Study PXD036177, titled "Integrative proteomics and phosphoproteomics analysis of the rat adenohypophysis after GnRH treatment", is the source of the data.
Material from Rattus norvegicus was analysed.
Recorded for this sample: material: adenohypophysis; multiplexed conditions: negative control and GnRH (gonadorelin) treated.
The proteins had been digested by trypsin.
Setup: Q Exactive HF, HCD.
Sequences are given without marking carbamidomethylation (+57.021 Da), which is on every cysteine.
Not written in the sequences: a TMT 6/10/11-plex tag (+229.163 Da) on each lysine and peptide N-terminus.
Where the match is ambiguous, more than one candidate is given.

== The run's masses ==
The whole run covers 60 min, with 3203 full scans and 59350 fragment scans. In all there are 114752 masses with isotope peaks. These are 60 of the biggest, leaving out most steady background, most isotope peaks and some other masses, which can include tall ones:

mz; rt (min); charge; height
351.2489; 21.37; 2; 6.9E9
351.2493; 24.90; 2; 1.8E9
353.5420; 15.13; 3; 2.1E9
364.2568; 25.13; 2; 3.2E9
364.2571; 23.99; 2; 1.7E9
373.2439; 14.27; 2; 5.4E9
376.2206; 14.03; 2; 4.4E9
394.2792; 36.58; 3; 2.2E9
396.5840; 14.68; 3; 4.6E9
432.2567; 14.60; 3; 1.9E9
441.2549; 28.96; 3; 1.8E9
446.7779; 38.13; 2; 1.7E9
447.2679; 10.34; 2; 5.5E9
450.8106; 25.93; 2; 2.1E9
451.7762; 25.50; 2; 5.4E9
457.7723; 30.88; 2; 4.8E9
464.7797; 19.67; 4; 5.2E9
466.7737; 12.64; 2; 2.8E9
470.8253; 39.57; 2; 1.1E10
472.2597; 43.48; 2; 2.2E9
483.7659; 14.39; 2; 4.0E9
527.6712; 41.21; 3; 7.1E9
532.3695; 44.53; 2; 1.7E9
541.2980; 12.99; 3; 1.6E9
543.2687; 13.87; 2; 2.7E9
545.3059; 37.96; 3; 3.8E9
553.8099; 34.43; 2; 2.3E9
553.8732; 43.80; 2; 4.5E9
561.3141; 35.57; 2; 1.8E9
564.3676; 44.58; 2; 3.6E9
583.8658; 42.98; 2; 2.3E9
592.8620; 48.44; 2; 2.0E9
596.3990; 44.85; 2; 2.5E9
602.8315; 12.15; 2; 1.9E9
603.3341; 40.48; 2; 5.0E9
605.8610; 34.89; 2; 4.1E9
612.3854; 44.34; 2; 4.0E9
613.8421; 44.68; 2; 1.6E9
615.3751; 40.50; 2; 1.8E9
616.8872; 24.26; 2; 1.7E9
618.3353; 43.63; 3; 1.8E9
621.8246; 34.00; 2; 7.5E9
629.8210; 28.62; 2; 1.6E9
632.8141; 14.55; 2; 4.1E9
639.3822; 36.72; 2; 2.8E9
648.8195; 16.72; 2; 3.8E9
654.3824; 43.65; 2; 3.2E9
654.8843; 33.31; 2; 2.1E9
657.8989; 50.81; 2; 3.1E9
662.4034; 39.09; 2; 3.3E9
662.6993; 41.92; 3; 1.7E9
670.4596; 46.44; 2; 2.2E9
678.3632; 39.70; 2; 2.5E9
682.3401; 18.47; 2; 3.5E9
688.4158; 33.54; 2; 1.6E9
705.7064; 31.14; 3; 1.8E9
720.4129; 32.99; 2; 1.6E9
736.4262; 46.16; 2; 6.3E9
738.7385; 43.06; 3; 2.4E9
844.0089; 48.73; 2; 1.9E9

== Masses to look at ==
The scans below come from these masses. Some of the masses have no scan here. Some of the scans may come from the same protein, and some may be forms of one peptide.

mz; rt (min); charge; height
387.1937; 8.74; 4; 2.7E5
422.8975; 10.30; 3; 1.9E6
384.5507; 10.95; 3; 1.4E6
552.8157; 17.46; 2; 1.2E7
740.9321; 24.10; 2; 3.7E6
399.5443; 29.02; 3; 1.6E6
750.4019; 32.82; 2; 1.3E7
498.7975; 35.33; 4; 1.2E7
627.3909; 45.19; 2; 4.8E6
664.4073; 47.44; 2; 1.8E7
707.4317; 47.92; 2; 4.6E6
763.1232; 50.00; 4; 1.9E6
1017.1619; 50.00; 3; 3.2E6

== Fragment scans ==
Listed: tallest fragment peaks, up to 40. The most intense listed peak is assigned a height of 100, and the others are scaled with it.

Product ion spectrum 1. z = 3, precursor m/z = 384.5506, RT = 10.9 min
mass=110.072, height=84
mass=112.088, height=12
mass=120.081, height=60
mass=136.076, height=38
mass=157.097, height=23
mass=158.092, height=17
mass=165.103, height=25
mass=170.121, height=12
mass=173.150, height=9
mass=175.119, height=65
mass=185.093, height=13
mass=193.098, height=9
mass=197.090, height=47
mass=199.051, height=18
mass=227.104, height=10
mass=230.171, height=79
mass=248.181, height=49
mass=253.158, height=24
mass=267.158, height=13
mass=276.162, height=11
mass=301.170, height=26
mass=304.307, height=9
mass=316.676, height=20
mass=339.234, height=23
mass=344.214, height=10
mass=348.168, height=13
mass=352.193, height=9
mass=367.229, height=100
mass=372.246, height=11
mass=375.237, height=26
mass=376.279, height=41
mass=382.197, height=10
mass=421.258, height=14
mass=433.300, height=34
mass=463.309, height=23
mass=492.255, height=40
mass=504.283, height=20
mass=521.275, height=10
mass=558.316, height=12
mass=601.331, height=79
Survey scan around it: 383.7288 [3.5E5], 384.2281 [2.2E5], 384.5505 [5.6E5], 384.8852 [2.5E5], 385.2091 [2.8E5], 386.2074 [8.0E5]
Suggested sequence: HPSPELSR
Estimated probability: 95%
From: RCR-type E3 ubiquitin transferase (Mycbp2, A0A8I6A2N3)
Labelled peaks:
mass=110.072, height=84 = immonium H
mass=112.088, height=12 = immonium R-NH3
mass=120.081, height=60 = none
mass=136.076, height=38 = none
mass=157.097, height=23 = int(PS-CO)
mass=158.092, height=17 = y_1-NH3
mass=165.103, height=25 = none
mass=170.121, height=12 = none
mass=173.150, height=9 = none
mass=175.119, height=65 = y_1
mass=185.093, height=13 = int(PS)
mass=193.098, height=9 = none
mass=197.090, height=47 = none
mass=199.051, height=18 = none
mass=227.104, height=10 = int(PE)
mass=230.171, height=79 = cleaved tag
mass=248.181, height=49 = none
mass=253.158, height=24 = none
mass=267.158, height=13 = b_3-H2O++
mass=276.162, height=11 = b_3++
mass=301.170, height=26 = y_5++
mass=304.307, height=9 = none
mass=316.676, height=20 = none
mass=339.234, height=23 = a_1
mass=344.214, height=10 = none
mass=348.168, height=13 = none
mass=352.193, height=9 = none
mass=367.229, height=100 = b_1
mass=372.246, height=11 = none
mass=375.237, height=26 = y_3
mass=376.279, height=41 = none
mass=382.197, height=10 = none
mass=421.258, height=14 = none
mass=433.300, height=34 = none
mass=463.309, height=23 = none
mass=492.255, height=40 = none
mass=504.283, height=20 = y_4
mass=521.275, height=10 = none
mass=558.316, height=12 = none
mass=601.331, height=79 = y_5

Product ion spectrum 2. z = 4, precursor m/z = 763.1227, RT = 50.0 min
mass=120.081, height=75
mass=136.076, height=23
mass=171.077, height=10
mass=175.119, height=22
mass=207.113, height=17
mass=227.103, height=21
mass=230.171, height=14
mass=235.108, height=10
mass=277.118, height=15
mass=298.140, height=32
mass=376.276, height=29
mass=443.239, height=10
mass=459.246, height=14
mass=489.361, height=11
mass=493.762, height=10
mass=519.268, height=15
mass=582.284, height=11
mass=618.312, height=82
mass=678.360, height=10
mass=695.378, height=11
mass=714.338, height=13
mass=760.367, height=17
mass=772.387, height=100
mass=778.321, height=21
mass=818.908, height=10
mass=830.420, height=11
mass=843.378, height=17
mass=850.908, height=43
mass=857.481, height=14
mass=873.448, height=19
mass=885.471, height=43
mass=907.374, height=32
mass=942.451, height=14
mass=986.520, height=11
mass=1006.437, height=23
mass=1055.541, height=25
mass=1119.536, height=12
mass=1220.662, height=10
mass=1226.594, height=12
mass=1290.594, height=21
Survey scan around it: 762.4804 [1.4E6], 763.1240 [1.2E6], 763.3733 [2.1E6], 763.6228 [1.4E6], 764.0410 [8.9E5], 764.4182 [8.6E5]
Suggested sequence: ICDPGLTSFEPEALGNLVEGM(ox)DFHR
Estimated probability: 99%
From: Calcium/calmodulin-dependent protein kinase type II subunit beta (Camk2b, P08413)
Labelled peaks:
mass=120.081, height=75 = immonium F
mass=136.076, height=23 = none
mass=171.077, height=10 = none
mass=175.119, height=22 = y_1
mass=207.113, height=17 = int(SF-CO)
mass=227.103, height=21 = int(EP)
mass=230.171, height=14 = cleaved tag
mass=235.108, height=10 = int(SF)
mass=277.118, height=15 = int(FE)
mass=298.140, height=32 = int(PEA)
mass=376.276, height=29 = none
mass=443.239, height=10 = none
mass=459.246, height=14 = y_3
mass=489.361, height=11 = none
mass=493.762, height=10 = none
mass=519.268, height=15 = none
mass=582.284, height=11 = none
mass=618.312, height=82 = b_3
mass=678.360, height=10 = none
mass=695.378, height=11 = none
mass=714.338, height=13 = y_6-CH4SO
mass=760.367, height=17 = none
mass=772.387, height=100 = b_5
mass=778.321, height=21 = none
mass=818.908, height=10 = y_15-CH4SO++
mass=830.420, height=11 = none
mass=843.378, height=17 = y_7-CH4SO
mass=850.908, height=43 = y_15++
mass=857.481, height=14 = a_6
mass=873.448, height=19 = none
mass=885.471, height=43 = b_6
mass=907.374, height=32 = y_7
mass=942.451, height=14 = none
mass=986.520, height=11 = b_7
mass=1006.437, height=23 = y_8
mass=1055.541, height=25 = b_8-H2O
mass=1119.536, height=12 = y_9
mass=1220.662, height=10 = none
mass=1226.594, height=12 = y_11-CH4SO
mass=1290.594, height=21 = y_11

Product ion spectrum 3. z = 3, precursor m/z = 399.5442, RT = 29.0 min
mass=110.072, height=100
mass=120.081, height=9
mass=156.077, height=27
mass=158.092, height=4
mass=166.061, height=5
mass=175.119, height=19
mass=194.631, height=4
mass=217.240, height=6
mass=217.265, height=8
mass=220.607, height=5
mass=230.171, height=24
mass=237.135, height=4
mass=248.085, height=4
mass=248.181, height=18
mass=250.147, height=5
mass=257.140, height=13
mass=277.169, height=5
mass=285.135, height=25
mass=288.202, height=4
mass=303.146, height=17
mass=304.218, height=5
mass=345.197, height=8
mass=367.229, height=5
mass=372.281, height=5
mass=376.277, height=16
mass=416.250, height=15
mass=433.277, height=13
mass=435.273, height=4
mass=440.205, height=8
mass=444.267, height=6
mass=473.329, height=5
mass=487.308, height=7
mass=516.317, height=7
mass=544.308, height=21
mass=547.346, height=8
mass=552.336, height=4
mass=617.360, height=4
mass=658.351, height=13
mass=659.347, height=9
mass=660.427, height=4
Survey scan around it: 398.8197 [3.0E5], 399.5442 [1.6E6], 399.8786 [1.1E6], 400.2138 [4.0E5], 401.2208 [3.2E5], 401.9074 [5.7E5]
Suggested sequence: WQNVHFH
Estimated probability: 99%
From: Calcium/calmodulin-dependent protein kinase type II subunit beta (Camk2b, P08413)
Labelled peaks:
mass=110.072, height=100 = immonium H
mass=120.081, height=9 = immonium F
mass=156.077, height=27 = y_1
mass=158.092, height=4 = none
mass=166.061, height=5 = none
mass=175.119, height=19 = none
mass=194.631, height=4 = none
mass=217.240, height=6 = none
mass=217.265, height=8 = none
mass=220.607, height=5 = y_3++
mass=230.171, height=24 = cleaved tag
mass=237.135, height=4 = int(VH)
mass=248.085, height=4 = none
mass=248.181, height=18 = none
mass=250.147, height=5 = none
mass=257.140, height=13 = none
mass=277.169, height=5 = none
mass=285.135, height=25 = y_2-H2O
mass=288.202, height=4 = none
mass=303.146, height=17 = y_2
mass=304.218, height=5 = none
mass=345.197, height=8 = none
mass=367.229, height=5 = none
mass=372.281, height=5 = none
mass=376.277, height=16 = none
mass=416.250, height=15 = b_1
mass=433.277, height=13 = none
mass=435.273, height=4 = none
mass=440.205, height=8 = y_3
mass=444.267, height=6 = none
mass=473.329, height=5 = none
mass=487.308, height=7 = none
mass=516.317, height=7 = a_2
mass=544.308, height=21 = b_2
mass=547.346, height=8 = none
mass=552.336, height=4 = none
mass=617.360, height=4 = none
mass=658.351, height=13 = b_3
mass=659.347, height=9 = none
mass=660.427, height=4 = none

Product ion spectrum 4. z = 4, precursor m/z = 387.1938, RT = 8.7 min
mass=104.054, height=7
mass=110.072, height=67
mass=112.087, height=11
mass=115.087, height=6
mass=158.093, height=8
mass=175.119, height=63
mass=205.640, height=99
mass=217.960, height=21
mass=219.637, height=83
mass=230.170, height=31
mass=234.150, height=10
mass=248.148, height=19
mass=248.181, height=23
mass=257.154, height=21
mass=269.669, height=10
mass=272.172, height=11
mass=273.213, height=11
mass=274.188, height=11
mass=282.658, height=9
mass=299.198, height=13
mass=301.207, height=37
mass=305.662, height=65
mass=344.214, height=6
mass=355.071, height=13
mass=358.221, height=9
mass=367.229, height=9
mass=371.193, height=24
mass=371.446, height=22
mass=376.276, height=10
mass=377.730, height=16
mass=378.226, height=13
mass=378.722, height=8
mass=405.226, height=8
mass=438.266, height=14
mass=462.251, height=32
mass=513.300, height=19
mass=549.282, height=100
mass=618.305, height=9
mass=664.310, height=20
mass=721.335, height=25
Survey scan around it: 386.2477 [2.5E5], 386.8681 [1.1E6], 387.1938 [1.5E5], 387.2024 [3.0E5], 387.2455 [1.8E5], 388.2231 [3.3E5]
Suggested sequence: no confident match

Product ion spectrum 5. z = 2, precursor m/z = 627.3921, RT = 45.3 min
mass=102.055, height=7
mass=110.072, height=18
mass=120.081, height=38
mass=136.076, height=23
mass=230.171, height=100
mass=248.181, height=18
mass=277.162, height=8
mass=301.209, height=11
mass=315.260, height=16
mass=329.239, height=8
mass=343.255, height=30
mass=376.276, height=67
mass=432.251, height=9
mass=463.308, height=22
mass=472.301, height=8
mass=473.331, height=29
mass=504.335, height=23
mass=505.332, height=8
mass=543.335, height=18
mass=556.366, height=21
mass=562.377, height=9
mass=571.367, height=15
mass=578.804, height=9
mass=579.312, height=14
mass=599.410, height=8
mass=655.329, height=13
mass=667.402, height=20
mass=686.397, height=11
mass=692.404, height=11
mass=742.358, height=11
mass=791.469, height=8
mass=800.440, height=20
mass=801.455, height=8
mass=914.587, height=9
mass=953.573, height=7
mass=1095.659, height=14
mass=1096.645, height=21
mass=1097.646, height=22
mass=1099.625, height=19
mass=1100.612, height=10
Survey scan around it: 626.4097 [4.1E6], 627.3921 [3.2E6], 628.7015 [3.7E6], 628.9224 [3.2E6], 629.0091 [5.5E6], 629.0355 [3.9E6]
Suggested sequence: AMFLVSK
Estimated probability: 99%
From: Anaphase-promoting complex subunit 5 (Anapc5, A1L1K3)
Labelled peaks:
mass=102.055, height=7 = none
mass=110.072, height=18 = none
mass=120.081, height=38 = immonium F
mass=136.076, height=23 = none
mass=230.171, height=100 = cleaved tag
mass=248.181, height=18 = none
mass=277.162, height=8 = none
mass=301.209, height=11 = b_1
mass=315.260, height=16 = none
mass=329.239, height=8 = none
mass=343.255, height=30 = none
mass=376.276, height=67 = y_1
mass=432.251, height=9 = b_2
mass=463.308, height=22 = y_2
mass=472.301, height=8 = none
mass=473.331, height=29 = none
mass=504.335, height=23 = none
mass=505.332, height=8 = none
mass=543.335, height=18 = none
mass=556.366, height=21 = none
mass=562.377, height=9 = y_3
mass=571.367, height=15 = none
mass=578.804, height=9 = none
mass=579.312, height=14 = b_3
mass=599.410, height=8 = none
mass=655.329, height=13 = none
mass=667.402, height=20 = none
mass=686.397, height=11 = none
mass=692.404, height=11 = b_4
mass=742.358, height=11 = none
mass=791.469, height=8 = b_5
mass=800.440, height=20 = none
mass=801.455, height=8 = none
mass=914.587, height=9 = none
mass=953.573, height=7 = y_6
mass=1095.659, height=14 = none
mass=1096.645, height=21 = none
mass=1097.646, height=22 = none
mass=1099.625, height=19 = none
mass=1100.612, height=10 = none

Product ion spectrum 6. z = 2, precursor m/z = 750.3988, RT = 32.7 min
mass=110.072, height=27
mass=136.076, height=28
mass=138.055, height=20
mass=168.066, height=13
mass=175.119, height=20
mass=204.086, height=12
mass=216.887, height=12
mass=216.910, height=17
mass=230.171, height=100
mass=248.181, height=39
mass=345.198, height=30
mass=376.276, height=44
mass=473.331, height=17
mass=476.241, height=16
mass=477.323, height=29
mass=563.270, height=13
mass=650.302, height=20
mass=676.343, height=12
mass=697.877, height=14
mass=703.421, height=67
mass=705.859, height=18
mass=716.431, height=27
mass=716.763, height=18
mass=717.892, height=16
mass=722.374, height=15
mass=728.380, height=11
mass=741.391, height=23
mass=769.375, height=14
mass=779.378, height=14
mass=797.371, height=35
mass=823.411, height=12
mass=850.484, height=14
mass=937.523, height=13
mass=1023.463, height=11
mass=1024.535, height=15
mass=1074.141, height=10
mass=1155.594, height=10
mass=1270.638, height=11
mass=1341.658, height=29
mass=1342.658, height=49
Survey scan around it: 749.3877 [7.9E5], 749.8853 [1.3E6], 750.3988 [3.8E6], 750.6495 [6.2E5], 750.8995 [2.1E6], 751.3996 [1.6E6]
Suggested sequence: DMSSFPETK
Estimated probability: 99%
From: 1-phosphatidylinositol 4,5-bisphosphate phosphodiesterase gamma-1 (Plcg1, P10686)
Labelled peaks:
mass=110.072, height=27 = none
mass=136.076, height=28 = none
mass=138.055, height=20 = none
mass=168.066, height=13 = none
mass=175.119, height=20 = none
mass=204.086, height=12 = none
mass=216.887, height=12 = none
mass=216.910, height=17 = none
mass=230.171, height=100 = cleaved tag
mass=248.181, height=39 = none
mass=345.198, height=30 = b_1
mass=376.276, height=44 = y_1
mass=473.331, height=17 = none
mass=476.241, height=16 = b_2
mass=477.323, height=29 = y_2
mass=563.270, height=13 = b_3
mass=650.302, height=20 = b_4
mass=676.343, height=12 = none
mass=697.877, height=14 = none
mass=703.421, height=67 = y_4
mass=705.859, height=18 = none
mass=716.431, height=27 = none
mass=716.763, height=18 = none
mass=717.892, height=16 = none
mass=722.374, height=15 = none
mass=728.380, height=11 = none
mass=741.391, height=23 = parent-H2O++
mass=769.375, height=14 = a_5
mass=779.378, height=14 = none
mass=797.371, height=35 = b_5
mass=823.411, height=12 = none
mass=850.484, height=14 = y_5
mass=937.523, height=13 = y_6
mass=1023.463, height=11 = b_7
mass=1024.535, height=15 = none
mass=1074.141, height=10 = none
mass=1155.594, height=10 = y_8
mass=1270.638, height=11 = none
mass=1341.658, height=29 = none
mass=1342.658, height=49 = none

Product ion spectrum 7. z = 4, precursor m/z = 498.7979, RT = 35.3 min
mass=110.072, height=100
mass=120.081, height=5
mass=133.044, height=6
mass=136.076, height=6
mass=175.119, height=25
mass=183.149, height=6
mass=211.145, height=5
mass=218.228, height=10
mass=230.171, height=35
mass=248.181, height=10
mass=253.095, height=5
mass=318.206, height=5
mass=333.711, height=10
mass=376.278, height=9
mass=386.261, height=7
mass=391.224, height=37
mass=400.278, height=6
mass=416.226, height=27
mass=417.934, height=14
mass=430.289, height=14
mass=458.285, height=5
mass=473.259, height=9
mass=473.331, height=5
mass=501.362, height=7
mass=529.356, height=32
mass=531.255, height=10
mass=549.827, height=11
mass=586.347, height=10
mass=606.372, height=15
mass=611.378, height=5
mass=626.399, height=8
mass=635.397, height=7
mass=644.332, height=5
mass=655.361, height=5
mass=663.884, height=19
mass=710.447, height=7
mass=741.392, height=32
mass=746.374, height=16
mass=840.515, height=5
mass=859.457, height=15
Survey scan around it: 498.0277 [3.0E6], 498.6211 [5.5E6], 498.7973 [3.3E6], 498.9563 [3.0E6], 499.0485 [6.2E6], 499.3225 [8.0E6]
Suggested sequence: LSVHDLKPLDSPGR
Estimated probability: 99%
From: Similar to thyroid hormone receptor interactor 11 (LOC314393, A6JEJ2)
Labelled peaks:
mass=110.072, height=100 = immonium H
mass=120.081, height=5 = none
mass=133.044, height=6 = none
mass=136.076, height=6 = none
mass=175.119, height=25 = y_1
mass=183.149, height=6 = int(PL-CO)
mass=211.145, height=5 = int(PL)
mass=218.228, height=10 = none
mass=230.171, height=35 = cleaved tag
mass=248.181, height=10 = none
mass=253.095, height=5 = int(HD)
mass=318.206, height=5 = none
mass=333.711, height=10 = b_4++
mass=376.278, height=9 = none
mass=386.261, height=7 = none
mass=391.224, height=37 = b_5++
mass=400.278, height=6 = none
mass=416.226, height=27 = y_4
mass=417.934, height=14 = b_7+++
mass=430.289, height=14 = b_2
mass=458.285, height=5 = none
mass=473.259, height=9 = none
mass=473.331, height=5 = none
mass=501.362, height=7 = a_3
mass=529.356, height=32 = b_3
mass=531.255, height=10 = y_5
mass=549.827, height=11 = y_8++
mass=586.347, height=10 = none
mass=606.372, height=15 = y_9++
mass=611.378, height=5 = none
mass=626.399, height=8 = b_7++
mass=635.397, height=7 = none
mass=644.332, height=5 = y_6
mass=655.361, height=5 = none
mass=663.884, height=19 = y_10++
mass=710.447, height=7 = none
mass=741.392, height=32 = y_7
mass=746.374, height=16 = none
mass=840.515, height=5 = none
mass=859.457, height=15 = none

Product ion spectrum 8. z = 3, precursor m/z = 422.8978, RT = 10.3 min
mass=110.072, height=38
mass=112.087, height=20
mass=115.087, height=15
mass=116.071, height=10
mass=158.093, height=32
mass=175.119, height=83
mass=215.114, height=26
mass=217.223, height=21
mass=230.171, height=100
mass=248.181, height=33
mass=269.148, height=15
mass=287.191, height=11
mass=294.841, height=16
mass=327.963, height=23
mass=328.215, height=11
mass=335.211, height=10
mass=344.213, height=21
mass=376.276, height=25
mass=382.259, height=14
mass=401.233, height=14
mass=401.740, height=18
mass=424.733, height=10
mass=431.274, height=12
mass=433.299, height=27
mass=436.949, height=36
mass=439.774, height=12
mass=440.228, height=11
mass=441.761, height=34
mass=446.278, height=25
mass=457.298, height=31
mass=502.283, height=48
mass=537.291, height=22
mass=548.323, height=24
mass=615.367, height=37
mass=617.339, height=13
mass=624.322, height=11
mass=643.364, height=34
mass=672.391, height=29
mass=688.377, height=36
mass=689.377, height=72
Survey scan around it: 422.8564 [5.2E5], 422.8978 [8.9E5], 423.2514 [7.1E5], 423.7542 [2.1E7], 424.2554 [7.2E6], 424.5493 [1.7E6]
Suggested sequence: NLADSPQHR
Estimated probability: 99%
From: Armadillo repeat-containing protein 5 (Armc5, Q5PQP9)
Labelled peaks:
mass=110.072, height=38 = immonium H
mass=112.087, height=20 = immonium R-NH3
mass=115.087, height=15 = none
mass=116.071, height=10 = none
mass=158.093, height=32 = y_1-NH3
mass=175.119, height=83 = y_1
mass=215.114, height=26 = none
mass=217.223, height=21 = none
mass=230.171, height=100 = cleaved tag
mass=248.181, height=33 = none
mass=269.148, height=15 = y_4++
mass=287.191, height=11 = none
mass=294.841, height=16 = none
mass=327.963, height=23 = none
mass=328.215, height=11 = none
mass=335.211, height=10 = none
mass=344.213, height=21 = b_1
mass=376.276, height=25 = none
mass=382.259, height=14 = none
mass=401.233, height=14 = none
mass=401.740, height=18 = none
mass=424.733, height=10 = none
mass=431.274, height=12 = none
mass=433.299, height=27 = none
mass=436.949, height=36 = none
mass=439.774, height=12 = none
mass=440.228, height=11 = none
mass=441.761, height=34 = none
mass=446.278, height=25 = none
mass=457.298, height=31 = b_2
mass=502.283, height=48 = none
mass=537.291, height=22 = y_4
mass=548.323, height=24 = none
mass=615.367, height=37 = a_4
mass=617.339, height=13 = none
mass=624.322, height=11 = y_5
mass=643.364, height=34 = b_4
mass=672.391, height=29 = none
mass=688.377, height=36 = none
mass=689.377, height=72 = none

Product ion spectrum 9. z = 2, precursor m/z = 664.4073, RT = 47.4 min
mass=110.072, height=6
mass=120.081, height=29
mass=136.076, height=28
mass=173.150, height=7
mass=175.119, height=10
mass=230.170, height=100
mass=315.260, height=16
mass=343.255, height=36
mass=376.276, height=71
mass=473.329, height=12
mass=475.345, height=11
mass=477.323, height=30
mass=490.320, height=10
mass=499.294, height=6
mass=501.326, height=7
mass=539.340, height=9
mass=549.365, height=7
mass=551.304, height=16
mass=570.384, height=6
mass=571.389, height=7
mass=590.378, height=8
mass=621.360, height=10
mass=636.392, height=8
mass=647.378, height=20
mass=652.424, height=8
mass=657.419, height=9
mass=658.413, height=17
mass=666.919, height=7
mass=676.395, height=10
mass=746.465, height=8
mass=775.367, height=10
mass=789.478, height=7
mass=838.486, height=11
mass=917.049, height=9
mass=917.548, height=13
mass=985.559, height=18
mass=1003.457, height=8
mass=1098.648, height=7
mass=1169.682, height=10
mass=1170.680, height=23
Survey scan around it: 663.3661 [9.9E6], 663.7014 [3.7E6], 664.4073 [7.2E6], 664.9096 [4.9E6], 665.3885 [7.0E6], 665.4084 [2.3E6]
Suggested sequence: LFGELYK
Estimated probability: 98%
From: Calpain-6 (Capn6, A6KG84)
Labelled peaks:
mass=110.072, height=6 = none
mass=120.081, height=29 = immonium F
mass=136.076, height=28 = immonium Y
mass=173.150, height=7 = none
mass=175.119, height=10 = none
mass=230.170, height=100 = cleaved tag
mass=315.260, height=16 = a_1
mass=343.255, height=36 = b_1
mass=376.276, height=71 = y_1
mass=473.329, height=12 = none
mass=475.345, height=11 = none
mass=477.323, height=30 = none
mass=490.320, height=10 = b_2
mass=499.294, height=6 = none
mass=501.326, height=7 = none
mass=539.340, height=9 = y_2
mass=549.365, height=7 = none
mass=551.304, height=16 = none
mass=570.384, height=6 = none
mass=571.389, height=7 = none
mass=590.378, height=8 = none
mass=621.360, height=10 = none
mass=636.392, height=8 = none
mass=647.378, height=20 = none
mass=652.424, height=8 = y_3
mass=657.419, height=9 = none
mass=658.413, height=17 = none
mass=666.919, height=7 = none
mass=676.395, height=10 = b_4
mass=746.465, height=8 = none
mass=775.367, height=10 = none
mass=789.478, height=7 = b_5
mass=838.486, height=11 = y_5
mass=917.049, height=9 = none
mass=917.548, height=13 = none
mass=985.559, height=18 = y_6
mass=1003.457, height=8 = none
mass=1098.648, height=7 = none
mass=1169.682, height=10 = none
mass=1170.680, height=23 = none

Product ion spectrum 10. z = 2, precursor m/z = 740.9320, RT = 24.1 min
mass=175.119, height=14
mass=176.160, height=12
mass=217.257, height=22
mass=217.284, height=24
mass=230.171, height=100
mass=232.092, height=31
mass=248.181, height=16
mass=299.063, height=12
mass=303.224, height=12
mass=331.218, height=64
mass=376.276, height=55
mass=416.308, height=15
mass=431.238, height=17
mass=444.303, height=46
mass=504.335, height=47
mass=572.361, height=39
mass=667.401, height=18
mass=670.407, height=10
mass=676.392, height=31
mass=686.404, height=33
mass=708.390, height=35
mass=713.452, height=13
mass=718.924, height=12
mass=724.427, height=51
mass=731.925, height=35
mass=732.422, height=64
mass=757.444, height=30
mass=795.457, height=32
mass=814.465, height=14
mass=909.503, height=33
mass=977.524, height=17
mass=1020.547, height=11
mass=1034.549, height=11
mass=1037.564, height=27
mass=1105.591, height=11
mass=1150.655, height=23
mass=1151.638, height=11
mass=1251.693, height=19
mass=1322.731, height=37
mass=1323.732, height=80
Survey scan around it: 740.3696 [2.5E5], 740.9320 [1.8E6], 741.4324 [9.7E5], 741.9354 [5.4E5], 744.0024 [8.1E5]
Suggested sequence: TIQNAGYGAK
Estimated probability: 99%
From: RCR-type E3 ubiquitin transferase (Mycbp2, A0A8I6A2N3)
Labelled peaks:
mass=175.119, height=14 = none
mass=176.160, height=12 = none
mass=217.257, height=22 = none
mass=217.284, height=24 = none
mass=230.171, height=100 = cleaved tag
mass=232.092, height=31 = none
mass=248.181, height=16 = none
mass=299.063, height=12 = none
mass=303.224, height=12 = a_1
mass=331.218, height=64 = b_1
mass=376.276, height=55 = y_1
mass=416.308, height=15 = a_2
mass=431.238, height=17 = none
mass=444.303, height=46 = b_2
mass=504.335, height=47 = y_3
mass=572.361, height=39 = b_3
mass=667.401, height=18 = y_4
mass=670.407, height=10 = none
mass=676.392, height=31 = none
mass=686.404, height=33 = b_4
mass=708.390, height=35 = none
mass=713.452, height=13 = none
mass=718.924, height=12 = none
mass=724.427, height=51 = y_5
mass=731.925, height=35 = parent-H2O++
mass=732.422, height=64 = parent-NH3++
mass=757.444, height=30 = b_5
mass=795.457, height=32 = y_6
mass=814.465, height=14 = b_6
mass=909.503, height=33 = y_7
mass=977.524, height=17 = b_7
mass=1020.547, height=11 = none
mass=1034.549, height=11 = b_8
mass=1037.564, height=27 = y_8
mass=1105.591, height=11 = b_9
mass=1150.655, height=23 = y_9
mass=1151.638, height=11 = none
mass=1251.693, height=19 = none
mass=1322.731, height=37 = none
mass=1323.732, height=80 = none

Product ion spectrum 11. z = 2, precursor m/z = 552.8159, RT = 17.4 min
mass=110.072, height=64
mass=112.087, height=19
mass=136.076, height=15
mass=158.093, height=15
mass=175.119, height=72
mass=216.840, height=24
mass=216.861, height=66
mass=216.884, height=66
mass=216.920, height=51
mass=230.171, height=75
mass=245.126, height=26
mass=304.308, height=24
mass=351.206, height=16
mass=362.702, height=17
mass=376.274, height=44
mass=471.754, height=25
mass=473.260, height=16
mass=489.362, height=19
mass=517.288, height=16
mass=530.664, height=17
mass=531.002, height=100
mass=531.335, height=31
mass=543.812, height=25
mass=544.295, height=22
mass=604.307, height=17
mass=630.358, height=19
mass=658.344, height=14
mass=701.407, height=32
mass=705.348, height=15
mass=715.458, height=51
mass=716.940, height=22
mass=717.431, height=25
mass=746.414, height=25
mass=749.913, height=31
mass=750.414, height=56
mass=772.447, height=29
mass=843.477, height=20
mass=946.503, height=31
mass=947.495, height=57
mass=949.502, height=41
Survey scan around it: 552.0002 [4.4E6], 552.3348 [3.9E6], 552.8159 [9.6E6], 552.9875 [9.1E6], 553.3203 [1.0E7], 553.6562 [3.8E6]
Suggested sequence: EASLAAASR
Estimated probability: 99%
From: RCR-type E3 ubiquitin transferase (Mycbp2, A0A8I6A2N3)
Labelled peaks:
mass=110.072, height=64 = none
mass=112.087, height=19 = immonium R-NH3
mass=136.076, height=15 = none
mass=158.093, height=15 = y_1-NH3
mass=175.119, height=72 = y_1
mass=216.840, height=24 = none
mass=216.861, height=66 = none
mass=216.884, height=66 = none
mass=216.920, height=51 = none
mass=230.171, height=75 = cleaved tag
mass=245.126, height=26 = y_2-NH3
mass=304.308, height=24 = none
mass=351.206, height=16 = none
mass=362.702, height=17 = none
mass=376.274, height=44 = none
mass=471.754, height=25 = none
mass=473.260, height=16 = none
mass=489.362, height=19 = none
mass=517.288, height=16 = b_3
mass=530.664, height=17 = none
mass=531.002, height=100 = none
mass=531.335, height=31 = none
mass=543.812, height=25 = parent-H2O++
mass=544.295, height=22 = parent-NH3++
mass=604.307, height=17 = none
mass=630.358, height=19 = b_4
mass=658.344, height=14 = y_7-NH3
mass=701.407, height=32 = b_5
mass=705.348, height=15 = none
mass=715.458, height=51 = none
mass=716.940, height=22 = none
mass=717.431, height=25 = none
mass=746.414, height=25 = y_8
mass=749.913, height=31 = none
mass=750.414, height=56 = none
mass=772.447, height=29 = b_6
mass=843.477, height=20 = b_7
mass=946.503, height=31 = none
mass=947.495, height=57 = none
mass=949.502, height=41 = none

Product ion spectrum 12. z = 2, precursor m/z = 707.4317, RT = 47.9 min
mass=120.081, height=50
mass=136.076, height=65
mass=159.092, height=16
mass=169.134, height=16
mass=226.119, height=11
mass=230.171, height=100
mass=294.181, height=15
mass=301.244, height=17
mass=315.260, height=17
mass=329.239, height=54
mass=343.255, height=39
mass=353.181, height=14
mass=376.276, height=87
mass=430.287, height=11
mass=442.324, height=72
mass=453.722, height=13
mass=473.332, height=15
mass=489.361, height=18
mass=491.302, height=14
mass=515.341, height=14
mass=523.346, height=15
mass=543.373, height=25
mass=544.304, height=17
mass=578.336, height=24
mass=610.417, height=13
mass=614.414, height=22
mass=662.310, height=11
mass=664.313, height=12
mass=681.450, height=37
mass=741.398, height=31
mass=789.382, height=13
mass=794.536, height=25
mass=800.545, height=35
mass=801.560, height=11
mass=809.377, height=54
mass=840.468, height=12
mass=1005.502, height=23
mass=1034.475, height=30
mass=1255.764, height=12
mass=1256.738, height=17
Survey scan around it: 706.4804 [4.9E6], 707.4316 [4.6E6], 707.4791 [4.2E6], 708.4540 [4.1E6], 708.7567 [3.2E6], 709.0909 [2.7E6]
Suggested sequence: LSFSQVFK
Estimated probability: 95%
From: Anaphase-promoting complex subunit 5 (Anapc5, A1L1K3)
Labelled peaks:
mass=120.081, height=50 = immonium F
mass=136.076, height=65 = none
mass=159.092, height=16 = none
mass=169.134, height=16 = none
mass=226.119, height=11 = none
mass=230.171, height=100 = cleaved tag
mass=294.181, height=15 = none
mass=301.244, height=17 = none
mass=315.260, height=17 = a_1
mass=329.239, height=54 = none
mass=343.255, height=39 = b_1
mass=353.181, height=14 = none
mass=376.276, height=87 = y_1
mass=430.287, height=11 = b_2
mass=442.324, height=72 = none
mass=453.722, height=13 = none
mass=473.332, height=15 = none
mass=489.361, height=18 = none
mass=491.302, height=14 = none
mass=515.341, height=14 = none
mass=523.346, height=15 = y_2
mass=543.373, height=25 = none
mass=544.304, height=17 = none
mass=578.336, height=24 = none
mass=610.417, height=13 = none
mass=614.414, height=22 = none
mass=662.310, height=11 = none
mass=664.313, height=12 = none
mass=681.450, height=37 = none
mass=741.398, height=31 = none
mass=789.382, height=13 = none
mass=794.536, height=25 = none
mass=800.545, height=35 = none
mass=801.560, height=11 = none
mass=809.377, height=54 = none
mass=840.468, height=12 = none
mass=1005.502, height=23 = none
mass=1034.475, height=30 = none
mass=1255.764, height=12 = none
mass=1256.738, height=17 = none
Likely also present: SQGCFPVYLVYSDK (3+), giving y_2 491.30, y_3 578.34, b_4 662.31, y_4 741.40, b_5 809.38, y_5 840.47, b_7 1005.50

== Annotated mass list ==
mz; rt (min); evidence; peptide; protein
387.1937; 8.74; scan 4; not assigned; -
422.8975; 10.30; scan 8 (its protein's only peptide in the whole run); NLADSPQHR; Armc5 (rests on one peptide)
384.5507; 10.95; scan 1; HPSPELSR; Mycbp2
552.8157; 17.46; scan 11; EASLAAASR; Mycbp2
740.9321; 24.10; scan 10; TIQNAGYGAK; Mycbp2
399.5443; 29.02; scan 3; WQNVHFH; Camk2b
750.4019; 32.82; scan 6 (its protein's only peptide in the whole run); DMSSFPETK; Plcg1 (rests on one peptide)
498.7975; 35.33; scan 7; LSVHDLKPLDSPGR; Similar to thyroid hormone receptor interactor 11 (A6JEJ2)
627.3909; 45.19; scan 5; AMFLVSK; Anapc5
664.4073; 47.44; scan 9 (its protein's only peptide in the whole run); LFGELYK; Capn6 (rests on one peptide)
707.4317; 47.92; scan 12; LSFSQVFK; Anapc5
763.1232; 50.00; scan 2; ICDPGLTSFEPEALGNLVEGM(ox)DFHR; Camk2b
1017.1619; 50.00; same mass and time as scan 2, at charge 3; ICDPGLTSFEPEALGNLVEGM(ox)DFHR; Camk2b

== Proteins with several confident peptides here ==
- Scans 1, 10 and 11: 3 peptides of RCR-type E3 ubiquitin transferase (Mycbp2, A0A8I6A2N3). These scans cover residues 281-289, 2186-2195 and 3707-3714 of its 4865 residues.
- Scans 2 and 3: 2 peptides of Calcium/calmodulin-dependent protein kinase type II subunit beta (Camk2b, P08413). These scans cover residues 436-460 and 526-532 of its 542 residues.
- Scans 5 and 12: 2 peptides of Anaphase-promoting complex subunit 5 (Anapc5, A1L1K3). These scans cover residues 134-141 and 635-641 of its 727 residues.